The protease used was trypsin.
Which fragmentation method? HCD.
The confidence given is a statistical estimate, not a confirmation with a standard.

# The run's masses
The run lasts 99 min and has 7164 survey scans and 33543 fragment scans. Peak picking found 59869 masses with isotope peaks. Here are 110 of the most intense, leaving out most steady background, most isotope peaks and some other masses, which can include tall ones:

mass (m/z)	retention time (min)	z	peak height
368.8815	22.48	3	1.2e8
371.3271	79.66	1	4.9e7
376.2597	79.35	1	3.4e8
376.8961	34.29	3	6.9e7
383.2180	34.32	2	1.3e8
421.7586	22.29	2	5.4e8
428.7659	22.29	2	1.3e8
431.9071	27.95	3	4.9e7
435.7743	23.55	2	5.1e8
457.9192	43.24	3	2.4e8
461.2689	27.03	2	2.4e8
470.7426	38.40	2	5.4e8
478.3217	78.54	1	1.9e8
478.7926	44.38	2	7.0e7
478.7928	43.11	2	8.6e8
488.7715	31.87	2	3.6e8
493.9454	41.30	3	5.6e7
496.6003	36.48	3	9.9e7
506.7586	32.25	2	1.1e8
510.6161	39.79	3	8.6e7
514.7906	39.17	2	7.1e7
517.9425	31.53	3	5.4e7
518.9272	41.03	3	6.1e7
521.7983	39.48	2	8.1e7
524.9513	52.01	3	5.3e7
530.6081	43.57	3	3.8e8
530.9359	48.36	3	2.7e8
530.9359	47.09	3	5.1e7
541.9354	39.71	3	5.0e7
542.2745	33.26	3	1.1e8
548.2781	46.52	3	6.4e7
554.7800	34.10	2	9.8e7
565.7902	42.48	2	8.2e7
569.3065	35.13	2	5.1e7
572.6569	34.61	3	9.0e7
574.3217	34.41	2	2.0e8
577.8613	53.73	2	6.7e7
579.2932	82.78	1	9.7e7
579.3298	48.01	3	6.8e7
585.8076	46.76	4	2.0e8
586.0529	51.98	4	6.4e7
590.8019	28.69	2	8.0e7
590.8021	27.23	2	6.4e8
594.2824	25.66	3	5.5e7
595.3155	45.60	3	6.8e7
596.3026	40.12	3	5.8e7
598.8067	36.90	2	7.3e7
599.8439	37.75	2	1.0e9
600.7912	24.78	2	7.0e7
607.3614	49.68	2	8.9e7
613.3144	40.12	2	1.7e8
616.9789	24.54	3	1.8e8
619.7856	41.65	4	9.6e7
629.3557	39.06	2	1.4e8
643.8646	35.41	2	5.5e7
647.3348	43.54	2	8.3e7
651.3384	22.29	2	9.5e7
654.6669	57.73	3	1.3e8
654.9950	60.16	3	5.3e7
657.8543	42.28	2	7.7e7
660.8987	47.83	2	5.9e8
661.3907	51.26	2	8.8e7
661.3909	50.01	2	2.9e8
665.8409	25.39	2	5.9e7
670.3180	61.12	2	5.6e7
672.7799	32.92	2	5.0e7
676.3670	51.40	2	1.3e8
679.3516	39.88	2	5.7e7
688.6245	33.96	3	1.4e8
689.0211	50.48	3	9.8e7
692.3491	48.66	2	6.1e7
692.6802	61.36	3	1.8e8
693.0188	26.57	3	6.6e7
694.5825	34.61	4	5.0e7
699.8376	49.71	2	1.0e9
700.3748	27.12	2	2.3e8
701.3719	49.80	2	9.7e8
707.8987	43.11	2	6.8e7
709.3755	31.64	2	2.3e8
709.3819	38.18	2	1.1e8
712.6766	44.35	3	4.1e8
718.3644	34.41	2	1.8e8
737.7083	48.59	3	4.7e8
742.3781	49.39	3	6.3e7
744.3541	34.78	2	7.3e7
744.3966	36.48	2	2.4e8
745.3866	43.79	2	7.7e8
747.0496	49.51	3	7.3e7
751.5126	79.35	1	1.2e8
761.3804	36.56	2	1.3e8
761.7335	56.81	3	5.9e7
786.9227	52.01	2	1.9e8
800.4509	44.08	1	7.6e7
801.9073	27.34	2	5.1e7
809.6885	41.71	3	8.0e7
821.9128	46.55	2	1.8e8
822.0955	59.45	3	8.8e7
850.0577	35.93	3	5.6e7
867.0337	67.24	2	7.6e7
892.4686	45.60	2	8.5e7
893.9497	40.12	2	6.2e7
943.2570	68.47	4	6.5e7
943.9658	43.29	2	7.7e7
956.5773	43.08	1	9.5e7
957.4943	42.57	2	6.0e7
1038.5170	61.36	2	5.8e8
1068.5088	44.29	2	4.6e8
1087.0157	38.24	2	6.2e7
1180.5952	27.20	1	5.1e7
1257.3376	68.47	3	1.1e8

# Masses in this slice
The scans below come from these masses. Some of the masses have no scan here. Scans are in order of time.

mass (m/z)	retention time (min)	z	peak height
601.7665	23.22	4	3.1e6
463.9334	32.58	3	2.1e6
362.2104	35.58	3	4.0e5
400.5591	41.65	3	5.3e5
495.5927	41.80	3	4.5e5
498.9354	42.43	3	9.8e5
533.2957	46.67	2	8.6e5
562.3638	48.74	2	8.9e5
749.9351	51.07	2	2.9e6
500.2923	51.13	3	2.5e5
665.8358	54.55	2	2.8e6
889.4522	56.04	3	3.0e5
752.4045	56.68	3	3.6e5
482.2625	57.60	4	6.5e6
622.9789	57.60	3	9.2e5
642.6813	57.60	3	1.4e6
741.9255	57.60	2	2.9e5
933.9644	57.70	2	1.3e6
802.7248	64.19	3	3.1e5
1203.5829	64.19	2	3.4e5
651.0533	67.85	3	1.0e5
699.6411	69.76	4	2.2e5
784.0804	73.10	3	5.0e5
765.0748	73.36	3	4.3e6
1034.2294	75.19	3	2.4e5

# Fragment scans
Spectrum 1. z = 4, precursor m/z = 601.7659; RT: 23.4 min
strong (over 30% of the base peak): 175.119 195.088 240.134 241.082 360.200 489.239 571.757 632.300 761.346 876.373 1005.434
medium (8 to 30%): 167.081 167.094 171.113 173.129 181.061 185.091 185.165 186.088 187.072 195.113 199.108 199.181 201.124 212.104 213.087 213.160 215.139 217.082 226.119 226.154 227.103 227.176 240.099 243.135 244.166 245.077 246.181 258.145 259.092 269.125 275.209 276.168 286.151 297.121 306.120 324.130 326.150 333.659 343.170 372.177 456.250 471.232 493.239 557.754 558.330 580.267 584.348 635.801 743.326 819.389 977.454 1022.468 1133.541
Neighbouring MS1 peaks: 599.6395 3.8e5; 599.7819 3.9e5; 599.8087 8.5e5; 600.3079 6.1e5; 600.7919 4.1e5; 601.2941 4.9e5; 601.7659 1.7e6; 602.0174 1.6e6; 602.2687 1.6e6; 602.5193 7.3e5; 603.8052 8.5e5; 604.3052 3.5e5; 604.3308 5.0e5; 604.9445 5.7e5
Fragment ions: {"175.119": "y1 +R", "360.200": "y3 +GQ", "489.239": "y4 +E", "632.300": "y5 +E[Methyl]", "761.346": "y6 +E", "876.373": "y7 +D", "195.088": "b2 +HG", "324.130": "b3 +E", "333.659": "b5++ +WR", "571.757": "b9++", "635.801": "b10++ +K", "286.151": "y2-NH3", "343.170": "y3-NH3", "471.232": "y4-H2O", "743.326": "y6-H2O", "306.120": "b3-H2O", "167.094": "a2", "167.081": "int(PS-H2O)", "185.091": "int(PS)", "186.088": "int(GQ)", "187.072": "int(GE)", "217.082": "int(ED-CO)", "240.134": "int(EK-H2O)", "241.082": "int(EE-H2O)", "245.077": "int(ED)", "258.145": "int(EK)", "259.092": "int(EE)"}
Leading candidate: HGEWRPSYEKEEDEE[Methyl]EGQR
Conf.: probable, 90%

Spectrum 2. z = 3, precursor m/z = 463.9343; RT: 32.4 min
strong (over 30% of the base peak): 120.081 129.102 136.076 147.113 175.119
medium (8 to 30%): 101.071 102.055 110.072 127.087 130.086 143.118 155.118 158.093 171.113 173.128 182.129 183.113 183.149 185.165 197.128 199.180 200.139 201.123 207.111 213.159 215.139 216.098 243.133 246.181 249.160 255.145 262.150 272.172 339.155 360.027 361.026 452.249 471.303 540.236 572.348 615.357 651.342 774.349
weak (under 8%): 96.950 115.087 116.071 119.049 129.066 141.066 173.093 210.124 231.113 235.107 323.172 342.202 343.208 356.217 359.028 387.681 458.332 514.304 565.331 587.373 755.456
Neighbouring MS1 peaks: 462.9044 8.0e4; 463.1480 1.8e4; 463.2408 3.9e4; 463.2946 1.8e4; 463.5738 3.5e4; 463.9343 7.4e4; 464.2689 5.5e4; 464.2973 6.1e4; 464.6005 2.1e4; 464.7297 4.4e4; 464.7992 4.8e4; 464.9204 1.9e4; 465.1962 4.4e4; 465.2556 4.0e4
Fragment ions: none made
Leading candidate: unknown

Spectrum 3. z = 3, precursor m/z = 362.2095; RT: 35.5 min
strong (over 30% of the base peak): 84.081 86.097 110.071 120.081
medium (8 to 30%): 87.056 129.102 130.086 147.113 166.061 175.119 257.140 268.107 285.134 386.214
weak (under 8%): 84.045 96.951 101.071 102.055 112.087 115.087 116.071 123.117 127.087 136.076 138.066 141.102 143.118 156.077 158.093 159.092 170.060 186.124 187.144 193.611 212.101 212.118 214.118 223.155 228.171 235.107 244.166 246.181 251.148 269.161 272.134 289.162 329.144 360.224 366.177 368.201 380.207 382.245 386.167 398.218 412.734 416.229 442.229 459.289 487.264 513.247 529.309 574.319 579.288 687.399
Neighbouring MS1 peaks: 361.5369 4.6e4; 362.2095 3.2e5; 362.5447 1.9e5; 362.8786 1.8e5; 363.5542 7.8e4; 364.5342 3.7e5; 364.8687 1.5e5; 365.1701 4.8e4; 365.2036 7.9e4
Fragment ions: {"147.113": "y1 +K", "246.181": "y2 +V", "360.224": "y3 +N", "459.289": "y4 +V", "574.319": "y5 +D", "687.399": "y6 +I", "412.734": "y7++ +H", "398.218": "b3 +LFH", "129.102": "y1-H2O", "130.086": "y1-NH3", "228.171": "y2-H2O", "380.207": "b3-H2O", "186.124": "int(VN-CO)", "214.118": "int(VN)", "223.155": "int(HI-CO)", "251.148": "int(HI)", "257.140": "int(FH-CO)", "285.134": "int(FH)", "329.144": "int(DVN)", "366.177": "int(HID)", "442.229": "int(IDVN)", "513.247": "int(FHID)", "84.081": "Imm-K-NH3", "86.097": "Imm-L/I", "87.056": "Imm-N", "110.071": "Imm-H", "120.081": "Imm-F"}
Leading candidate: LFHIDVNVK
Conf.: favoured, 70%
Other possibilities: LFHLDVNVK (outside chance, 25%)

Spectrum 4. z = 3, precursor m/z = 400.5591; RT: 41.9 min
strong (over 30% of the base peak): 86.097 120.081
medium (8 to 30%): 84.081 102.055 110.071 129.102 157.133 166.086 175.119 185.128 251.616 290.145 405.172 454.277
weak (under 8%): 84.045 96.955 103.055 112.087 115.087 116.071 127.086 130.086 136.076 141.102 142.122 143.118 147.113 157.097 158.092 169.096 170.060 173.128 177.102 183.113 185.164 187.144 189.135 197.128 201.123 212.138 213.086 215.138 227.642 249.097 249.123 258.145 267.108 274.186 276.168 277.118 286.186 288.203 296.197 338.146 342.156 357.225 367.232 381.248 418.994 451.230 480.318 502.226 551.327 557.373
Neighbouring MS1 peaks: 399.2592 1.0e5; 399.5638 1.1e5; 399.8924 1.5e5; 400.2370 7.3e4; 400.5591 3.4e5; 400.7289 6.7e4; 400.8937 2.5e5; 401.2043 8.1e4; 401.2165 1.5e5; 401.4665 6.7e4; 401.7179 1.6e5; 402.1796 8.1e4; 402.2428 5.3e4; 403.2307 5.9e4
Fragment ions: none made
Leading candidate: unknown

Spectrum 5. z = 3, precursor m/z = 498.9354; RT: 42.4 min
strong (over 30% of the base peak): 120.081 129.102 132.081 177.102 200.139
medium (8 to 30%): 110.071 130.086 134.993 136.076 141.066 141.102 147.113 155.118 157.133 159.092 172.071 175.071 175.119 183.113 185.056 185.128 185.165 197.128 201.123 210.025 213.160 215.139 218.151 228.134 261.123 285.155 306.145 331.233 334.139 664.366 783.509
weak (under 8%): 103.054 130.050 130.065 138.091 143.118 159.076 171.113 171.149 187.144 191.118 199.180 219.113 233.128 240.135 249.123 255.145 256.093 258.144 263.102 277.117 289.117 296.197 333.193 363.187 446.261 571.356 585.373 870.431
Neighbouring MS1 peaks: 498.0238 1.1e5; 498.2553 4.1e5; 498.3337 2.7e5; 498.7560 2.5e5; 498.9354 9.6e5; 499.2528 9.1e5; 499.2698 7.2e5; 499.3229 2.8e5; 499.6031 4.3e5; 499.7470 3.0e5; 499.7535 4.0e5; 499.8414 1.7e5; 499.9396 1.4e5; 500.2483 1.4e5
Fragment ions: {"147.113": "y1 +K", "363.187": "y3 +TD", "870.431": "y7", "228.134": "b2 +NL", "129.102": "y1-H2O", "130.086": "y1-NH3", "306.145": "y5-H2O++", "200.139": "a2", "110.071": "Imm-H"}
Leading candidate: NLLNGLLQEHTDK
Conf.: probable, 90%

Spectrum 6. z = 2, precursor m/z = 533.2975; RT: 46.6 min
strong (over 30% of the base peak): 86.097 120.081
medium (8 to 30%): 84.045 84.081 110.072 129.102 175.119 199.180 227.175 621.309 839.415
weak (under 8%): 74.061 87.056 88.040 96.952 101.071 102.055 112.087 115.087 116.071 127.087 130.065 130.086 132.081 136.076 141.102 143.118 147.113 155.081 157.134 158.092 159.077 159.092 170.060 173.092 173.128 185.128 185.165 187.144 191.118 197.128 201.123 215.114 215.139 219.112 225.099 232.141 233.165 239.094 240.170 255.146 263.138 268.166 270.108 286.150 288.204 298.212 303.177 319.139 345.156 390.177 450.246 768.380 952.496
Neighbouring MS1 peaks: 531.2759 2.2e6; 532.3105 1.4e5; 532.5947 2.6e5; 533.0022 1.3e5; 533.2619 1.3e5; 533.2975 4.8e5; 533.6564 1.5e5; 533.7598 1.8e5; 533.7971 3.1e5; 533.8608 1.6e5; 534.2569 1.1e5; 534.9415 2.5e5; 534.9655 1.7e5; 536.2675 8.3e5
Fragment ions: {"175.119": "y1 +R", "232.141": "y2 +G", "303.177": "y3 +A", "450.246": "y4 +F", "621.309": "y6 +GN", "768.380": "y7 +F", "839.415": "y8 +A", "952.496": "y9 +L", "227.175": "b2 +LL", "298.212": "b3 +A", "158.092": "y1-NH3", "215.114": "y2-NH3", "286.150": "y3-NH3", "199.180": "a2", "157.134": "int(LA-CO)", "185.128": "int(LA)", "191.118": "int(AF-CO)", "219.112": "int(AF)", "319.139": "int(FGN)", "390.177": "int(AFGN)", "86.097": "Imm-L/I", "87.056": "Imm-N", "112.087": "Imm-R-NH3", "120.081": "Imm-F"}
Leading candidate: LLAFGNFAGR
Conf.: secure, 99%

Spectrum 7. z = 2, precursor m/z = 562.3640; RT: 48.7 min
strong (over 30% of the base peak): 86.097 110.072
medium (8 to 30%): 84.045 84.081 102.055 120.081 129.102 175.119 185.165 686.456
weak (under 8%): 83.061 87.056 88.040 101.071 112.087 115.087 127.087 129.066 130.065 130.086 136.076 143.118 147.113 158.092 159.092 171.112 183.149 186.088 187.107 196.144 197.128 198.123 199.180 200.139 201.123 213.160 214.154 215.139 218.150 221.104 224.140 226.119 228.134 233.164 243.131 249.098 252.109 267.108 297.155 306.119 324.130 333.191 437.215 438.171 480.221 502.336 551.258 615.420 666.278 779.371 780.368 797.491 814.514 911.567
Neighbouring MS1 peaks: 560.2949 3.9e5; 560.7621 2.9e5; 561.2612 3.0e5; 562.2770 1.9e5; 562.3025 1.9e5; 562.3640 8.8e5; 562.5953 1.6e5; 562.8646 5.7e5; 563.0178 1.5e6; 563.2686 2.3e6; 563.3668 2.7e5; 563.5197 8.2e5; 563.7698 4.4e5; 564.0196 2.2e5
Fragment ions: {"175.119": "y1 +R", "502.336": "y4 +TLI", "615.420": "y5 +L", "686.456": "y6 +A", "814.514": "y7 +Q", "911.567": "y8 +P", "213.160": "b2 +VL", "158.092": "y1-NH3", "797.491": "y7-NH3", "185.165": "a2", "297.155": "int(PQA)", "84.045": "Imm-Q-NH3", "86.097": "Imm-L/I", "101.071": "Imm-Q", "112.087": "Imm-R-NH3"}
Leading candidate: VLPQALTLIR
Conf.: secure, 99%

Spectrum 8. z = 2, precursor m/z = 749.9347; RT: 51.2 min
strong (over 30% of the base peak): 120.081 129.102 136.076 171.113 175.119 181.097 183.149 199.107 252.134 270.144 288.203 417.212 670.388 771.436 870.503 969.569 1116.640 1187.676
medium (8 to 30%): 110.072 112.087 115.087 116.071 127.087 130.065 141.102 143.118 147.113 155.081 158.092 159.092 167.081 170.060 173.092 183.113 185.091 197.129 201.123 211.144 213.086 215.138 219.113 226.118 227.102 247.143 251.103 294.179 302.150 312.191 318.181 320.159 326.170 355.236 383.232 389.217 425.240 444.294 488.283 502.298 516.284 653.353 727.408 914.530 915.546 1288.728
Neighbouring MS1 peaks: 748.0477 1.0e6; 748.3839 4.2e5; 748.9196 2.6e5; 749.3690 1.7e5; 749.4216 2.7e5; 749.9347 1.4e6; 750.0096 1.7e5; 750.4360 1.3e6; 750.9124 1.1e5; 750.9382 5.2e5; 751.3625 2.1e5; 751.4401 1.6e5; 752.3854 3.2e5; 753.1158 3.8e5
Fragment ions: {"175.119": "y1 +R", "444.294": "y4 +VVA", "670.388": "y6 +PE", "771.436": "y7 +T", "870.503": "y8 +V", "969.569": "y9 +V", "1116.640": "y10 +F", "1187.676": "y11 +A", "1288.728": "y12 +T", "211.144": "b2 +IP", "312.191": "b3 +T", "383.232": "b4 +A", "158.092": "y1-NH3", "294.179": "b3-H2O", "183.149": "a2", "355.236": "a4", "252.134": "int(PTA-H2O)", "270.144": "int(PTA)", "302.150": "int(TAF-H2O)", "318.181": "int(AFV)", "320.159": "int(TAF)", "326.170": "int(PEV)", "417.212": "int(PTAF)", "425.240": "int(PEVV)", "516.284": "int(PTAFV)", "112.087": "Imm-R-NH3", "120.081": "Imm-F"}
Leading candidate: IPTAFVVTPEVVAR
Conf.: secure, 99%

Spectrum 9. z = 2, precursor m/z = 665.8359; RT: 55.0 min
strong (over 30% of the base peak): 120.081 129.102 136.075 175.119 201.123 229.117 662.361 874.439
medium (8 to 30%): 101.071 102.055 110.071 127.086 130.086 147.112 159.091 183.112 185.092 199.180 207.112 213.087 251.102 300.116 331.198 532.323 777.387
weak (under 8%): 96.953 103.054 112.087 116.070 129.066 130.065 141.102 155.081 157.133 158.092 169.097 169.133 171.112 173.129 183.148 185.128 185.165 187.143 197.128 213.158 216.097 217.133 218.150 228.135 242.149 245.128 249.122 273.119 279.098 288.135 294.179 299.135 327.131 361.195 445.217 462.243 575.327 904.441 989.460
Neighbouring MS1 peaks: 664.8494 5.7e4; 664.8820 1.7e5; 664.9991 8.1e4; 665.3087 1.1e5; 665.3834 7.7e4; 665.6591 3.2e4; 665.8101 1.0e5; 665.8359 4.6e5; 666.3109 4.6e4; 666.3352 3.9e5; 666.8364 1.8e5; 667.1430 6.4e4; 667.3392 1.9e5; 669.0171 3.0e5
Fragment ions: {"175.119": "y1 +R", "361.195": "y2 +W", "462.243": "y3 +T", "575.327": "y4 +I", "662.361": "y5 +S", "777.387": "y6 +D", "874.439": "y7 +P", "989.460": "y8 +D", "229.117": "b2 +LD", "158.092": "y1-NH3", "445.217": "y3-NH3", "201.123": "a2", "300.116": "int(PDS)", "112.087": "Imm-R-NH3", "159.091": "Imm-W"}
Leading candidate: LDIDPDSITWR
Conf.: secure, 99%

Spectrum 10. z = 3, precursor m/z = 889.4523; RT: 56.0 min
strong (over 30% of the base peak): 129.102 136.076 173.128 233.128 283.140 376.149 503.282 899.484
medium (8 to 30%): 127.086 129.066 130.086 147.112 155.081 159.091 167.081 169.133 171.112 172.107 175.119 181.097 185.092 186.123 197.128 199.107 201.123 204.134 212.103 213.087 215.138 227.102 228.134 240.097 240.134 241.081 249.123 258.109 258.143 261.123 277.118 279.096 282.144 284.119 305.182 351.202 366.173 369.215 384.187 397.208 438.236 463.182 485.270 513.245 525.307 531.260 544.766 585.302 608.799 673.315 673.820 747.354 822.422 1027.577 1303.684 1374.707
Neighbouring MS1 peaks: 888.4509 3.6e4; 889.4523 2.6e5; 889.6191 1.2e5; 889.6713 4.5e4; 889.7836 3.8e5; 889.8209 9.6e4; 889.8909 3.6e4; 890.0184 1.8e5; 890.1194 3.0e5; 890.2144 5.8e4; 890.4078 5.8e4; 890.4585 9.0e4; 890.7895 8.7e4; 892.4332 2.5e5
Fragment ions: {"147.112": "y1 +K", "204.134": "y2 +G", "305.182": "y3 +T", "503.282": "y5 +PT", "899.484": "y9", "1027.577": "y10 +K", "1303.684": "y12 +FE", "201.123": "b2 +SL", "129.102": "y1-H2O", "130.086": "y1-NH3", "186.123": "y2-H2O", "485.270": "y5-H2O", "173.128": "a2", "283.140": "int(PGQ)", "369.215": "int(GLPT)", "376.149": "int(PYD)", "384.187": "int(PGQT)", "397.208": "int(PEGL)", "463.182": "int(PYDS)", "136.076": "Imm-Y"}
Leading candidate: SLPYDSPGQTFVAFEKPEGLPTTGK
Conf.: probable, 90%

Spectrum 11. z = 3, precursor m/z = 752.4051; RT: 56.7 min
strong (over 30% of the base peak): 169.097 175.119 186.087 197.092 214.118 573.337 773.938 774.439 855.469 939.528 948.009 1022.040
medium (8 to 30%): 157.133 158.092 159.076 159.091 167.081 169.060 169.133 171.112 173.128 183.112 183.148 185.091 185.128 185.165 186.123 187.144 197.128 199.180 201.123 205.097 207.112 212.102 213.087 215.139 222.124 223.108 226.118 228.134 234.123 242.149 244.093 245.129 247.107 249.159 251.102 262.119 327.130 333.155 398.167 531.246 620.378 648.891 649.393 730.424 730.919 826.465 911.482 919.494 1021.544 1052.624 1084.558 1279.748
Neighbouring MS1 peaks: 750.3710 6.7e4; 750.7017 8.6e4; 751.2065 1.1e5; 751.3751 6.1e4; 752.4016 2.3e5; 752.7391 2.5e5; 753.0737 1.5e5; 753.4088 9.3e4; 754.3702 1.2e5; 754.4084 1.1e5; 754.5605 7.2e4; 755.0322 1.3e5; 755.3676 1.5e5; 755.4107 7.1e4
Fragment ions: {"175.119": "y1 +R", "573.337": "y5", "620.378": "y11++", "648.891": "y12++ +G", "730.424": "y13++ +Y", "773.938": "y14++ +S", "855.469": "y15++ +Y", "919.494": "y16++ +Q", "948.009": "y17++ +G", "1021.544": "y18++ +F", "214.118": "b2 +VN", "158.092": "y1-NH3", "939.528": "y8-NH3", "1052.624": "y9-NH3", "1279.748": "y12-NH3", "197.092": "b2-NH3", "186.123": "a2", "171.112": "int(GL)", "173.128": "int(LS-CO)", "183.112": "int(LS-H2O)", "186.087": "int(GQ)", "187.144": "int(TL-CO)", "197.128": "int(TL-H2O)", "201.123": "int(LS)", "205.097": "int(FG)", "215.139": "int(TL)", "223.108": "int(YS-CO)", "228.134": "int(LN)", "234.123": "int(NF-CO)", "251.102": "int(YS)", "262.119": "int(NF)", "333.155": "int(FGQ)", "649.393": "y12++ M+1", "774.439": "y14++ M+1", "1022.040": "y18++ M+1"}
Leading candidate: VNFGQYSYGGLILNRPTLSR
Conf.: secure, 99%

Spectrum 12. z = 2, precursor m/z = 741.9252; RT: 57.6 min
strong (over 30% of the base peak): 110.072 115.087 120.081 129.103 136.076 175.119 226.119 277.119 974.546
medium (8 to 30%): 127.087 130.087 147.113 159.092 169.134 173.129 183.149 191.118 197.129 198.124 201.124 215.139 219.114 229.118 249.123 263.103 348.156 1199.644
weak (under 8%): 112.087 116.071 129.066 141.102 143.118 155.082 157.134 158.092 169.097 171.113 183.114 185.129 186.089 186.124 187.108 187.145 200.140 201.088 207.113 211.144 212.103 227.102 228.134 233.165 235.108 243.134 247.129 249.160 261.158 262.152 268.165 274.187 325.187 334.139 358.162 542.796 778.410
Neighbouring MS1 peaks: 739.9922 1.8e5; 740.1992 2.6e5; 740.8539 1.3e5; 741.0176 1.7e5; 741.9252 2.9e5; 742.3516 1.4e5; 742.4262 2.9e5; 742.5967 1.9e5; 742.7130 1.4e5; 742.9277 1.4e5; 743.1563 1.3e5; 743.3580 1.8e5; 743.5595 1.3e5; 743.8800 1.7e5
Fragment ions: {"175.119": "y1 +R", "262.152": "y2 +S", "778.410": "y6", "974.546": "y8 +PV", "1199.644": "y10 +PQ", "171.113": "b2 +LG", "158.092": "y1-NH3", "542.796": "y9-H2O++", "143.118": "a2", "268.165": "int(GIP)", "325.187": "int(QPV)", "112.087": "Imm-R-NH3", "120.081": "Imm-F"}
Leading candidate: LGIPQPVQFLQSR
Conf.: secure, 99%

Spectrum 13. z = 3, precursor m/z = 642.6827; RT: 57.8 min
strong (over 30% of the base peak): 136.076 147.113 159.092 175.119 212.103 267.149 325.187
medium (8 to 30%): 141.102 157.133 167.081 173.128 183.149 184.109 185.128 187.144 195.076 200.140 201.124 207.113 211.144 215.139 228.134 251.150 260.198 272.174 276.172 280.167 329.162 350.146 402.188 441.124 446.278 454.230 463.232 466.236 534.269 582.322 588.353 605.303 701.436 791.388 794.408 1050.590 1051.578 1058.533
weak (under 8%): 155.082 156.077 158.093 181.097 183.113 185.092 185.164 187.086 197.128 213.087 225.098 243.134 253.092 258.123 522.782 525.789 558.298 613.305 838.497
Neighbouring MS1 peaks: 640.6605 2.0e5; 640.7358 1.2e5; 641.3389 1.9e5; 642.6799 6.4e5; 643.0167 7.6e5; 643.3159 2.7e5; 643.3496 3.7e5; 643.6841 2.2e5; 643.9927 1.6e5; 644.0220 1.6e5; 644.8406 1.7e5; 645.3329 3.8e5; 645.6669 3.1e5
Fragment ions: {"147.113": "y1 +K", "260.198": "y2 +L", "446.278": "y3 +W", "588.353": "y5 +AA", "701.436": "y6 +L", "838.497": "y7 +H", "525.789": "y9++ +PD", "613.305": "b10++", "267.149": "a2", "325.187": "int(PNL)", "329.162": "int(AAW)", "350.146": "int(PDH)", "454.230": "int(PNLE)", "463.232": "int(PDHL)", "534.269": "int(PDHLA)", "605.303": "int(PDHLAA)", "159.092": "Imm-W"}
Leading candidate: FFKPNLEPDHLAAWLK
Conf.: probable, 90%

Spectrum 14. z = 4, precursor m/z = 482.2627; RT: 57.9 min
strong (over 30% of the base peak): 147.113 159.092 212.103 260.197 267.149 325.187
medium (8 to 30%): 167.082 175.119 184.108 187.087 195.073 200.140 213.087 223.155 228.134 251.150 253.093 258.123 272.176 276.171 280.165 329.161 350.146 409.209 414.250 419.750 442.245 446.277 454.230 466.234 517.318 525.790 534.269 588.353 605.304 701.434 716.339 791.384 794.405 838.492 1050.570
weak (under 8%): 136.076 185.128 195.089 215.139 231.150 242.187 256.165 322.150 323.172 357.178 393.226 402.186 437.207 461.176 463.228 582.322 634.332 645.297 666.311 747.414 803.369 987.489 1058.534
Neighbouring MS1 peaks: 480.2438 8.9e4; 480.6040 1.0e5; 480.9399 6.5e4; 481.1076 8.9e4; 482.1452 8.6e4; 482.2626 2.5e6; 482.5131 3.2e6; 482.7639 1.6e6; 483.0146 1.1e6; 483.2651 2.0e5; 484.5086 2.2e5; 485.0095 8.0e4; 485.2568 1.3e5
Same neutral mass as scan 13, at another charge and at about the same time. Recurring here: that scan's y1, y2, y3, y5, y6, y7 and y9++.
Fragment ions: {"147.113": "y1 +K", "260.197": "y2 +L", "446.277": "y3 +W", "517.318": "y4 +A", "588.353": "y5 +A", "701.434": "y6 +L", "838.492": "y7 +H", "419.750": "y7++", "280.165": "y7+++", "1050.570": "y9 +PD", "525.790": "y9++", "634.332": "b5", "747.414": "b6 +L", "409.209": "b10+++", "242.187": "y2-H2O", "267.149": "a2", "256.165": "int(LAA)", "325.187": "int(PNL)", "329.161": "int(AAW)", "350.146": "int(PDH)", "357.178": "int(NLE)", "393.226": "int(HLAA)", "442.245": "int(LAAW)", "454.230": "int(PNLE)", "463.228": "int(PDHL)", "534.269": "int(PDHLA)", "605.304": "int(PDHLAA)", "666.311": "int(PNLEPD)", "159.092": "Imm-W"}
Leading candidate: FFKPNLEPDHLAAWLK
Conf.: secure, 99%

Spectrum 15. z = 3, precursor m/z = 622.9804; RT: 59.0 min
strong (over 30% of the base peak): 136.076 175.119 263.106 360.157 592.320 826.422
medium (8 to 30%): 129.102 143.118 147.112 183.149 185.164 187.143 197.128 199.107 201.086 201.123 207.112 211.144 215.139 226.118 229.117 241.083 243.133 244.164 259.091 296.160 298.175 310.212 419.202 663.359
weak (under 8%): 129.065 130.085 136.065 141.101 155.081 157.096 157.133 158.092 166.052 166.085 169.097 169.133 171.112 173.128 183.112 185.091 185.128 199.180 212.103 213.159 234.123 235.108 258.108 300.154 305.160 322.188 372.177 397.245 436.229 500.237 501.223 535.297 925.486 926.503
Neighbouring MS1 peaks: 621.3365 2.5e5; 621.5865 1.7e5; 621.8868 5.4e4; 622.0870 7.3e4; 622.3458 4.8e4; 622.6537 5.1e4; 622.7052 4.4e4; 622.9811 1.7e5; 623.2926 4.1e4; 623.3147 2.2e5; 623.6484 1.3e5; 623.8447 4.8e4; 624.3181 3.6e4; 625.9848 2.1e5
Fragment ions: {"175.119": "y1 +R", "322.188": "y2 +F", "436.229": "y3 +N", "535.297": "y4 +V", "592.320": "y5 +G", "663.359": "y6 +A", "826.422": "y7 +Y", "925.486": "y8 +V", "243.133": "b2 +IE", "372.177": "b3 +E", "501.223": "b4 +E", "158.092": "y1-NH3", "305.160": "y2-NH3", "419.202": "y3-NH3", "215.139": "a2", "129.065": "int(GA)", "129.102": "int(GV-CO)", "143.118": "int(LG-CO)", "157.096": "int(GV)", "171.112": "int(LG)", "201.086": "int(AE)", "207.112": "int(YA-CO)", "235.108": "int(YA)", "241.083": "int(EE-H2O)", "258.108": "int(GAE)", "259.091": "int(EE)", "300.154": "int(ELG)", "136.076": "Imm-Y"}
Leading candidate: IEEELGAEAVYAGVNFR
Conf.: secure, 99%

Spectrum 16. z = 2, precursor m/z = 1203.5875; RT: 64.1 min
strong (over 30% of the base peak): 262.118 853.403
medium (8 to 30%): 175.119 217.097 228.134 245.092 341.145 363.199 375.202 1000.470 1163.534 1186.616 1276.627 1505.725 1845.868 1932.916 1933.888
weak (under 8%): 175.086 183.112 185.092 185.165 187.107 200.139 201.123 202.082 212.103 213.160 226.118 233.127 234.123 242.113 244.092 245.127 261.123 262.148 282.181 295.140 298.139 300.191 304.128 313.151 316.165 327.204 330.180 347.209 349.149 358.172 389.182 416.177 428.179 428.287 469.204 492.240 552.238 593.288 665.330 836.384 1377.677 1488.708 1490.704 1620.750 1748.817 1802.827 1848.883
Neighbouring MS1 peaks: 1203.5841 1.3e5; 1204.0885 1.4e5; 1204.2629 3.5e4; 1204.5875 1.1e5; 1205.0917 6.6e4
Fragment ions: {"175.119": "y1 +R", "262.148": "y2 +S", "363.199": "y3 +T", "492.240": "y4 +E", "593.288": "y5 +T", "853.403": "y7 +PY", "1000.470": "y8 +F", "1163.534": "y9 +Y", "1276.627": "y10 +I", "1377.677": "y11 +T", "1505.725": "y12 +Q", "1620.750": "y13 +D", "1748.817": "y15 +GA", "1845.868": "y16 +P", "262.118": "b2 +FN", "375.202": "b3 +I", "245.127": "y2-NH3", "836.384": "y7-NH3", "1488.708": "y12-NH3", "245.092": "b2-NH3", "358.172": "b3-NH3", "234.123": "a2", "347.209": "a3", "185.092": "int(SP)", "185.165": "int(IV-CO)", "187.107": "int(VS)", "200.139": "int(NI-CO)", "213.160": "int(IV)", "226.118": "int(PGA)", "228.134": "int(NI)", "233.127": "int(PY-CO)", "242.113": "int(SPG)", "244.092": "int(DQ)", "261.123": "int(PY)", "282.181": "int(IVS-H2O)", "300.191": "int(IVS)", "313.151": "int(SPGA)", "327.204": "int(NIV)", "341.145": "int(PGAD)", "416.177": "int(ADQT)", "469.204": "int(PGADQ)"}
Leading candidate: FNIVSPGADQTIYFPYTETSR
Conf.: secure, 99%

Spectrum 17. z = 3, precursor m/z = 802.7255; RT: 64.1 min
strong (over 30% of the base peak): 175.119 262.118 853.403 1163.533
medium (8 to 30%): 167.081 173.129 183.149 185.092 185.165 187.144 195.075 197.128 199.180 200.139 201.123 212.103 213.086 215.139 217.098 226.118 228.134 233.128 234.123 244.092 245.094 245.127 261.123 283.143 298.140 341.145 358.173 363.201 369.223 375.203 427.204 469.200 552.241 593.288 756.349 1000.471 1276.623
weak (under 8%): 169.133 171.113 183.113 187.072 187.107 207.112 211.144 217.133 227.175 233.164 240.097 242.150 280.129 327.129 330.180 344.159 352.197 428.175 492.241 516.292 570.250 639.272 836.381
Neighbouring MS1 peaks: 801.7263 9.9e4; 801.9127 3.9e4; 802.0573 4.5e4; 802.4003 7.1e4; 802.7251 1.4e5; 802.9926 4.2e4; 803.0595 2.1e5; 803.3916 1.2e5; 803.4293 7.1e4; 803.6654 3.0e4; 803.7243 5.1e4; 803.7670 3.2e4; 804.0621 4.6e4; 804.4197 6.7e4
The same neutral mass as scan 16, in a different charge state and at about the same time. The peaks in common include that scan's y1, y3, y4, y5, y7, y8, y9 and y10.
Fragment ions: {"175.119": "y1 +R", "363.201": "y3 +TS", "492.241": "y4 +E", "593.288": "y5 +T", "756.349": "y6 +Y", "853.403": "y7 +P", "427.204": "y7++", "1000.471": "y8 +F", "1163.533": "y9 +Y", "1276.623": "y10 +I", "262.118": "b2 +FN", "375.203": "b3 +I", "245.127": "y2-NH3", "836.381": "y7-NH3", "245.094": "b2-NH3", "358.173": "b3-NH3", "234.123": "a2", "167.081": "int(SP-H2O)", "185.092": "int(SP)", "187.072": "int(AD)", "187.107": "int(VS)", "187.144": "int(TI-CO)", "197.128": "int(TI-H2O)", "200.139": "int(NI-CO)", "215.139": "int(TI)", "226.118": "int(PGA)", "228.134": "int(NI)", "233.128": "int(PY-CO)", "244.092": "int(DQ)", "261.123": "int(PY)", "341.145": "int(PGAD)", "469.200": "int(PGADQ)", "570.250": "int(PGADQT)"}
Leading candidate: FNIVSPGADQTIYFPYTETSR
Conf.: secure, 99%

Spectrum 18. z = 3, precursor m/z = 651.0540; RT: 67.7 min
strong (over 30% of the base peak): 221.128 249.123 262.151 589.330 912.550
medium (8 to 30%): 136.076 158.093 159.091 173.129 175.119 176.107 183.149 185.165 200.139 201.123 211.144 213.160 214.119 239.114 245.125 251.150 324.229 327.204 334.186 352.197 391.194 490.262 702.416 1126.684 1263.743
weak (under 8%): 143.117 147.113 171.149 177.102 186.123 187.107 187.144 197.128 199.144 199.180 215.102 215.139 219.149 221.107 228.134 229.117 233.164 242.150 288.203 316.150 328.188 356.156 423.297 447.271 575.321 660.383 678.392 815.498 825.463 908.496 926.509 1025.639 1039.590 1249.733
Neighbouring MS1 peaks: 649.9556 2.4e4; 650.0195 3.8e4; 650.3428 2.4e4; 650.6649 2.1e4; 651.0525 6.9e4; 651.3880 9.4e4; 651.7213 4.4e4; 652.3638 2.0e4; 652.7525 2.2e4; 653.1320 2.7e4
Fragment ions: {"175.119": "y1 +R", "262.151": "y2 +S", "391.194": "y3 +E", "490.262": "y4 +V", "589.330": "y5 +V", "702.416": "y6 +I", "815.498": "y7 +L", "912.550": "y8 +P", "1025.639": "y9 +I", "1126.684": "y10 +T", "1263.743": "y11 +H", "249.123": "b2 +TF", "575.321": "b5 +VNI", "825.463": "b7 +LH", "926.509": "b8 +T", "1039.590": "b9 +I", "1249.733": "b11 +PL", "158.093": "y1-NH3", "245.125": "y2-NH3", "908.496": "b8-H2O", "221.128": "a2", "171.149": "int(VV-CO)", "183.149": "int(IP-CO)", "185.165": "int(IV-CO)", "186.123": "int(VN-CO)", "187.144": "int(TI-CO)", "197.128": "int(TI-H2O)", "199.144": "int(VV)", "200.139": "int(NI-CO)", "201.123": "int(VE-CO)", "211.144": "int(IP)", "213.160": "int(IV)", "214.119": "int(VN)", "215.139": "int(TI)", "228.134": "int(NI)", "229.117": "int(VE)", "239.114": "int(HT)", "251.150": "int(LH)", "316.150": "int(VES)", "324.229": "int(IPL)", "327.204": "int(VNI)", "328.188": "int(VVE)", "334.186": "int(LHT-H2O)", "352.197": "int(LHT)", "423.297": "int(PLIV)"}
Leading candidate: TFVNILHTIPLIVVESR
Conf.: secure, 99%

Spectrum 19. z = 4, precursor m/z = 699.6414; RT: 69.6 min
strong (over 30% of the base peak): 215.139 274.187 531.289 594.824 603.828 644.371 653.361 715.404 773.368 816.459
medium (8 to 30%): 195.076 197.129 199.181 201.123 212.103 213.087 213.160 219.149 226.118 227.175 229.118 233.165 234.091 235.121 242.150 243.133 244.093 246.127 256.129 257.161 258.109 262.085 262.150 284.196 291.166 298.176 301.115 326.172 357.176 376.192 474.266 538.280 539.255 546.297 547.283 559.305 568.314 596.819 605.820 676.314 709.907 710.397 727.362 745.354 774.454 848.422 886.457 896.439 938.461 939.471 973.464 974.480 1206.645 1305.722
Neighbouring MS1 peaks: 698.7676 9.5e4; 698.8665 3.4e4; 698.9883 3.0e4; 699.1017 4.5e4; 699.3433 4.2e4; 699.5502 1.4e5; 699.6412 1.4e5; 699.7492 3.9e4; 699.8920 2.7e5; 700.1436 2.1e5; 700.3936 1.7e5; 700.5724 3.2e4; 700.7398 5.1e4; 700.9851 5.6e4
Fragment ions: {"274.187": "y2 +VR", "474.266": "y4 +AE", "531.289": "y5 +G", "644.371": "y6 +L", "715.404": "y7 +A", "816.459": "y8 +T", "215.139": "b2 +IT", "257.161": "y2-NH3", "197.129": "b2-H2O", "242.150": "int(ALG)", "258.109": "int(GAE)", "284.196": "int(AVL)", "357.176": "int(GAEV)"}
Leading candidate: ITGSLH[Carbamidomethyl]MTIQTAVLIETLTALGAEVR
Conf.: outside chance, 15%
Other possibilities: ITGSLHM[Carbamidomethyl]TIQTAVLIETLTALGAEVR (outside chance, 10%); [Carbamidomethyl]-ITGSLHMTIQTAVLIETLTALGAEVR (outside chance, 5%)

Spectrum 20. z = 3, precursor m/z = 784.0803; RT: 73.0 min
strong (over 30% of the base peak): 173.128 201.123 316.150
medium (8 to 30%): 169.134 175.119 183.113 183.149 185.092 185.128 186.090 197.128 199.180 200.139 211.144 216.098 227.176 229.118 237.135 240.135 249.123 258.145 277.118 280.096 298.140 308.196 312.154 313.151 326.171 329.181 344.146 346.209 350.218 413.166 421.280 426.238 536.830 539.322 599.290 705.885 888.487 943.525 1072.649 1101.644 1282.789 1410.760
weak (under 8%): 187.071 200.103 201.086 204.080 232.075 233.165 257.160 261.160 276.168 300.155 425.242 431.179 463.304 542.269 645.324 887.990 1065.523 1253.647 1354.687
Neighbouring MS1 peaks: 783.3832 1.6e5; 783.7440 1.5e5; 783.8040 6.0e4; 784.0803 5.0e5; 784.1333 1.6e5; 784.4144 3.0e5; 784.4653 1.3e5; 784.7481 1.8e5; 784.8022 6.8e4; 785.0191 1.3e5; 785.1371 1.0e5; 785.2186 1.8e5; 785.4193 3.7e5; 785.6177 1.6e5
Fragment ions: {"175.119": "y1 +R", "276.168": "y2 +T", "599.290": "y4 +H[Carbamidomethyl]E", "1253.647": "y10", "1354.687": "y11 +T", "887.990": "y15++", "277.118": "b2 +FE", "1410.760": "b13", "249.123": "a2", "888.487": "y15++ M+1"}
Leading candidate: FEEGLPPILTALELLDH[Carbamidomethyl]ETR
Conf.: outside chance, 25%
Other possibilities: FEEGLPPILTALELLDHE[Carbamidomethyl]TR (outside chance, 5%)

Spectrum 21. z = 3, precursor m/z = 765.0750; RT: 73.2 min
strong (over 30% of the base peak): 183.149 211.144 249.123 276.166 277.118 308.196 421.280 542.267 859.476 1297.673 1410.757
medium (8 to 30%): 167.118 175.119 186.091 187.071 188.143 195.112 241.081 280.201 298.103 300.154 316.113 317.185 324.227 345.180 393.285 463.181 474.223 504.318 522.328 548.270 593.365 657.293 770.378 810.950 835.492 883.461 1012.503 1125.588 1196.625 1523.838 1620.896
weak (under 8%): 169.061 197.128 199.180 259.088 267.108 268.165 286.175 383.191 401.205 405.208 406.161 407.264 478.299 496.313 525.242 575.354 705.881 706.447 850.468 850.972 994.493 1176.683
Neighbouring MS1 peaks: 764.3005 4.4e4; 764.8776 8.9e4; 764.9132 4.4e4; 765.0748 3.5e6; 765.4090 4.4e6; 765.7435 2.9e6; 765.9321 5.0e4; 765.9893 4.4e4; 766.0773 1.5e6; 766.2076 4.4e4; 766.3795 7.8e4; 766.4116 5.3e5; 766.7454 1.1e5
Fragment ions: {"175.119": "y1 +R", "276.166": "y2 +T", "405.208": "y3 +E", "542.267": "y4 +H", "657.293": "y5 +D", "1012.503": "y8 +ELL", "1125.588": "y9 +L", "1196.625": "y10 +A", "1297.673": "y11 +T", "705.881": "y12++ +L", "1620.896": "y14 +PI", "810.950": "y14++", "859.476": "y15++ +P", "277.118": "b2 +FE", "406.161": "b3 +E", "463.181": "b4 +G", "770.378": "b7 +LPP", "883.461": "b8 +I", "1410.757": "b13", "1523.838": "b14 +L", "525.242": "y4-NH3", "994.493": "y8-H2O", "850.468": "y15-H2O++", "249.123": "a2", "167.118": "int(PP-CO)", "169.061": "int(EG-H2O)", "183.149": "int(LP-CO)", "187.071": "int(EG)", "195.112": "int(PP)", "211.144": "int(LP)", "267.108": "int(HE)", "268.165": "int(GLP)", "286.175": "int(LTA)", "298.103": "int(EEG-H2O)", "300.154": "int(EGL)", "308.196": "int(LPP)", "316.113": "int(EEG)", "324.227": "int(PIL)", "421.280": "int(LPPI)", "496.313": "int(PILTA)", "522.328": "int(PPILT)", "593.365": "int(PPILTA)", "850.972": "y15-H2O++ M+1"}
Leading candidate: FEEGLPPILTALELLDHETR
Conf.: secure, 99%

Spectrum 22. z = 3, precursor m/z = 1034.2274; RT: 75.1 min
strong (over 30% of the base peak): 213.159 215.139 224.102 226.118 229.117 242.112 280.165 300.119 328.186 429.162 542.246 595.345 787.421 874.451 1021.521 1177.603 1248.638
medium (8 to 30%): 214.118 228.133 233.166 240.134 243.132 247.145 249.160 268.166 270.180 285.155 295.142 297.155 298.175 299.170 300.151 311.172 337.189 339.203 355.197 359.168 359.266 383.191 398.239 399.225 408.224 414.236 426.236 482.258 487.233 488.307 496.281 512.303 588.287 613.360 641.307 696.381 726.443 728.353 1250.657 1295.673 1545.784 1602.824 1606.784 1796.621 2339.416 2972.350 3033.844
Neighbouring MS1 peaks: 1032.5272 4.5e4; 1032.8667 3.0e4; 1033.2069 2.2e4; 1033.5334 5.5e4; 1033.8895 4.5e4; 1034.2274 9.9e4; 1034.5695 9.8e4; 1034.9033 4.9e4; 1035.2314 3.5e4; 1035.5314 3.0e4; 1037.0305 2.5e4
Fragment ions: {"359.266": "y3 +LVK", "488.307": "y4 +E", "787.421": "y7 +PSD", "874.451": "y8 +S", "1021.521": "y9 +F", "1177.603": "y11 +GV", "1248.638": "y12 +A", "1602.824": "y16", "213.159": "b2 +IV", "328.186": "b3 +D", "512.303": "b5 +LA", "613.360": "b6 +T", "726.443": "b7 +L", "595.345": "b6-H2O", "224.102": "int(GPS-H2O)", "228.133": "int(AGV)", "242.112": "int(GPS)", "268.166": "int(LGP)", "270.180": "int(VVA)", "280.165": "int(PSI-H2O)", "298.175": "int(PSI)", "300.119": "int(PSD)", "339.203": "int(ALGP)", "355.197": "int(LGPS)", "399.225": "int(VDLA)", "426.236": "int(PSIAG)", "429.162": "int(PSDE)", "542.246": "int(PSDEL)"}
Leading candidate: IVDLATLTGAC[Carbamidomethyl]VVALGPSIAGVFSPSDELVK picked at isotope +1
Conf.: probable, 90%

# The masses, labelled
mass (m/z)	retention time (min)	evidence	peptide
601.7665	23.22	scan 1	HGEWRPSYEKEEDEE[Methyl]EGQR
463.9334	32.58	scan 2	no label
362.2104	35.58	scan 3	LFHIDVNVK (I or L uncertain)
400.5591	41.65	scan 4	no label
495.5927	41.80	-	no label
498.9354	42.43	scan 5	NLLNGLLQEHTDK
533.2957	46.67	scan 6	LLAFGNFAGR
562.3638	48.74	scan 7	VLPQALTLIR
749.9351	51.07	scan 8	IPTAFVVTPEVVAR
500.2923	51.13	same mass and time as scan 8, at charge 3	IPTAFVVTPEVVAR
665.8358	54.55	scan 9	LDIDPDSITWR
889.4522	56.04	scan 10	SLPYDSPGQTFVAFEKPEGLPTTGK
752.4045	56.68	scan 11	VNFGQYSYGGLILNRPTLSR
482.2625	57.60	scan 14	FFKPNLEPDHLAAWLK
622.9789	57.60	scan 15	IEEELGAEAVYAGVNFR
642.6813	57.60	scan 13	FFKPNLEPDHLAAWLK
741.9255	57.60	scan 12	LGIPQPVQFLQSR
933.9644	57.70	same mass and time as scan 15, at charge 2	IEEELGAEAVYAGVNFR
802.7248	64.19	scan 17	FNIVSPGADQTIYFPYTETSR
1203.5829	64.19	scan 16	FNIVSPGADQTIYFPYTETSR
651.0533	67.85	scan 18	TFVNILHTIPLIVVESR
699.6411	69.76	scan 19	ITGSLH[Carbamidomethyl]MTIQTAVLIETLTALGAEVR (only a guess)
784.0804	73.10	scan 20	FEEGLPPILTALELLDH[Carbamidomethyl]ETR (only a guess)
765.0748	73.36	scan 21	FEEGLPPILTALELLDHETR
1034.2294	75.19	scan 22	IVDLATLTGAC[Carbamidomethyl]VVALGPSIAGVFSPSDELVK picked at isotope +1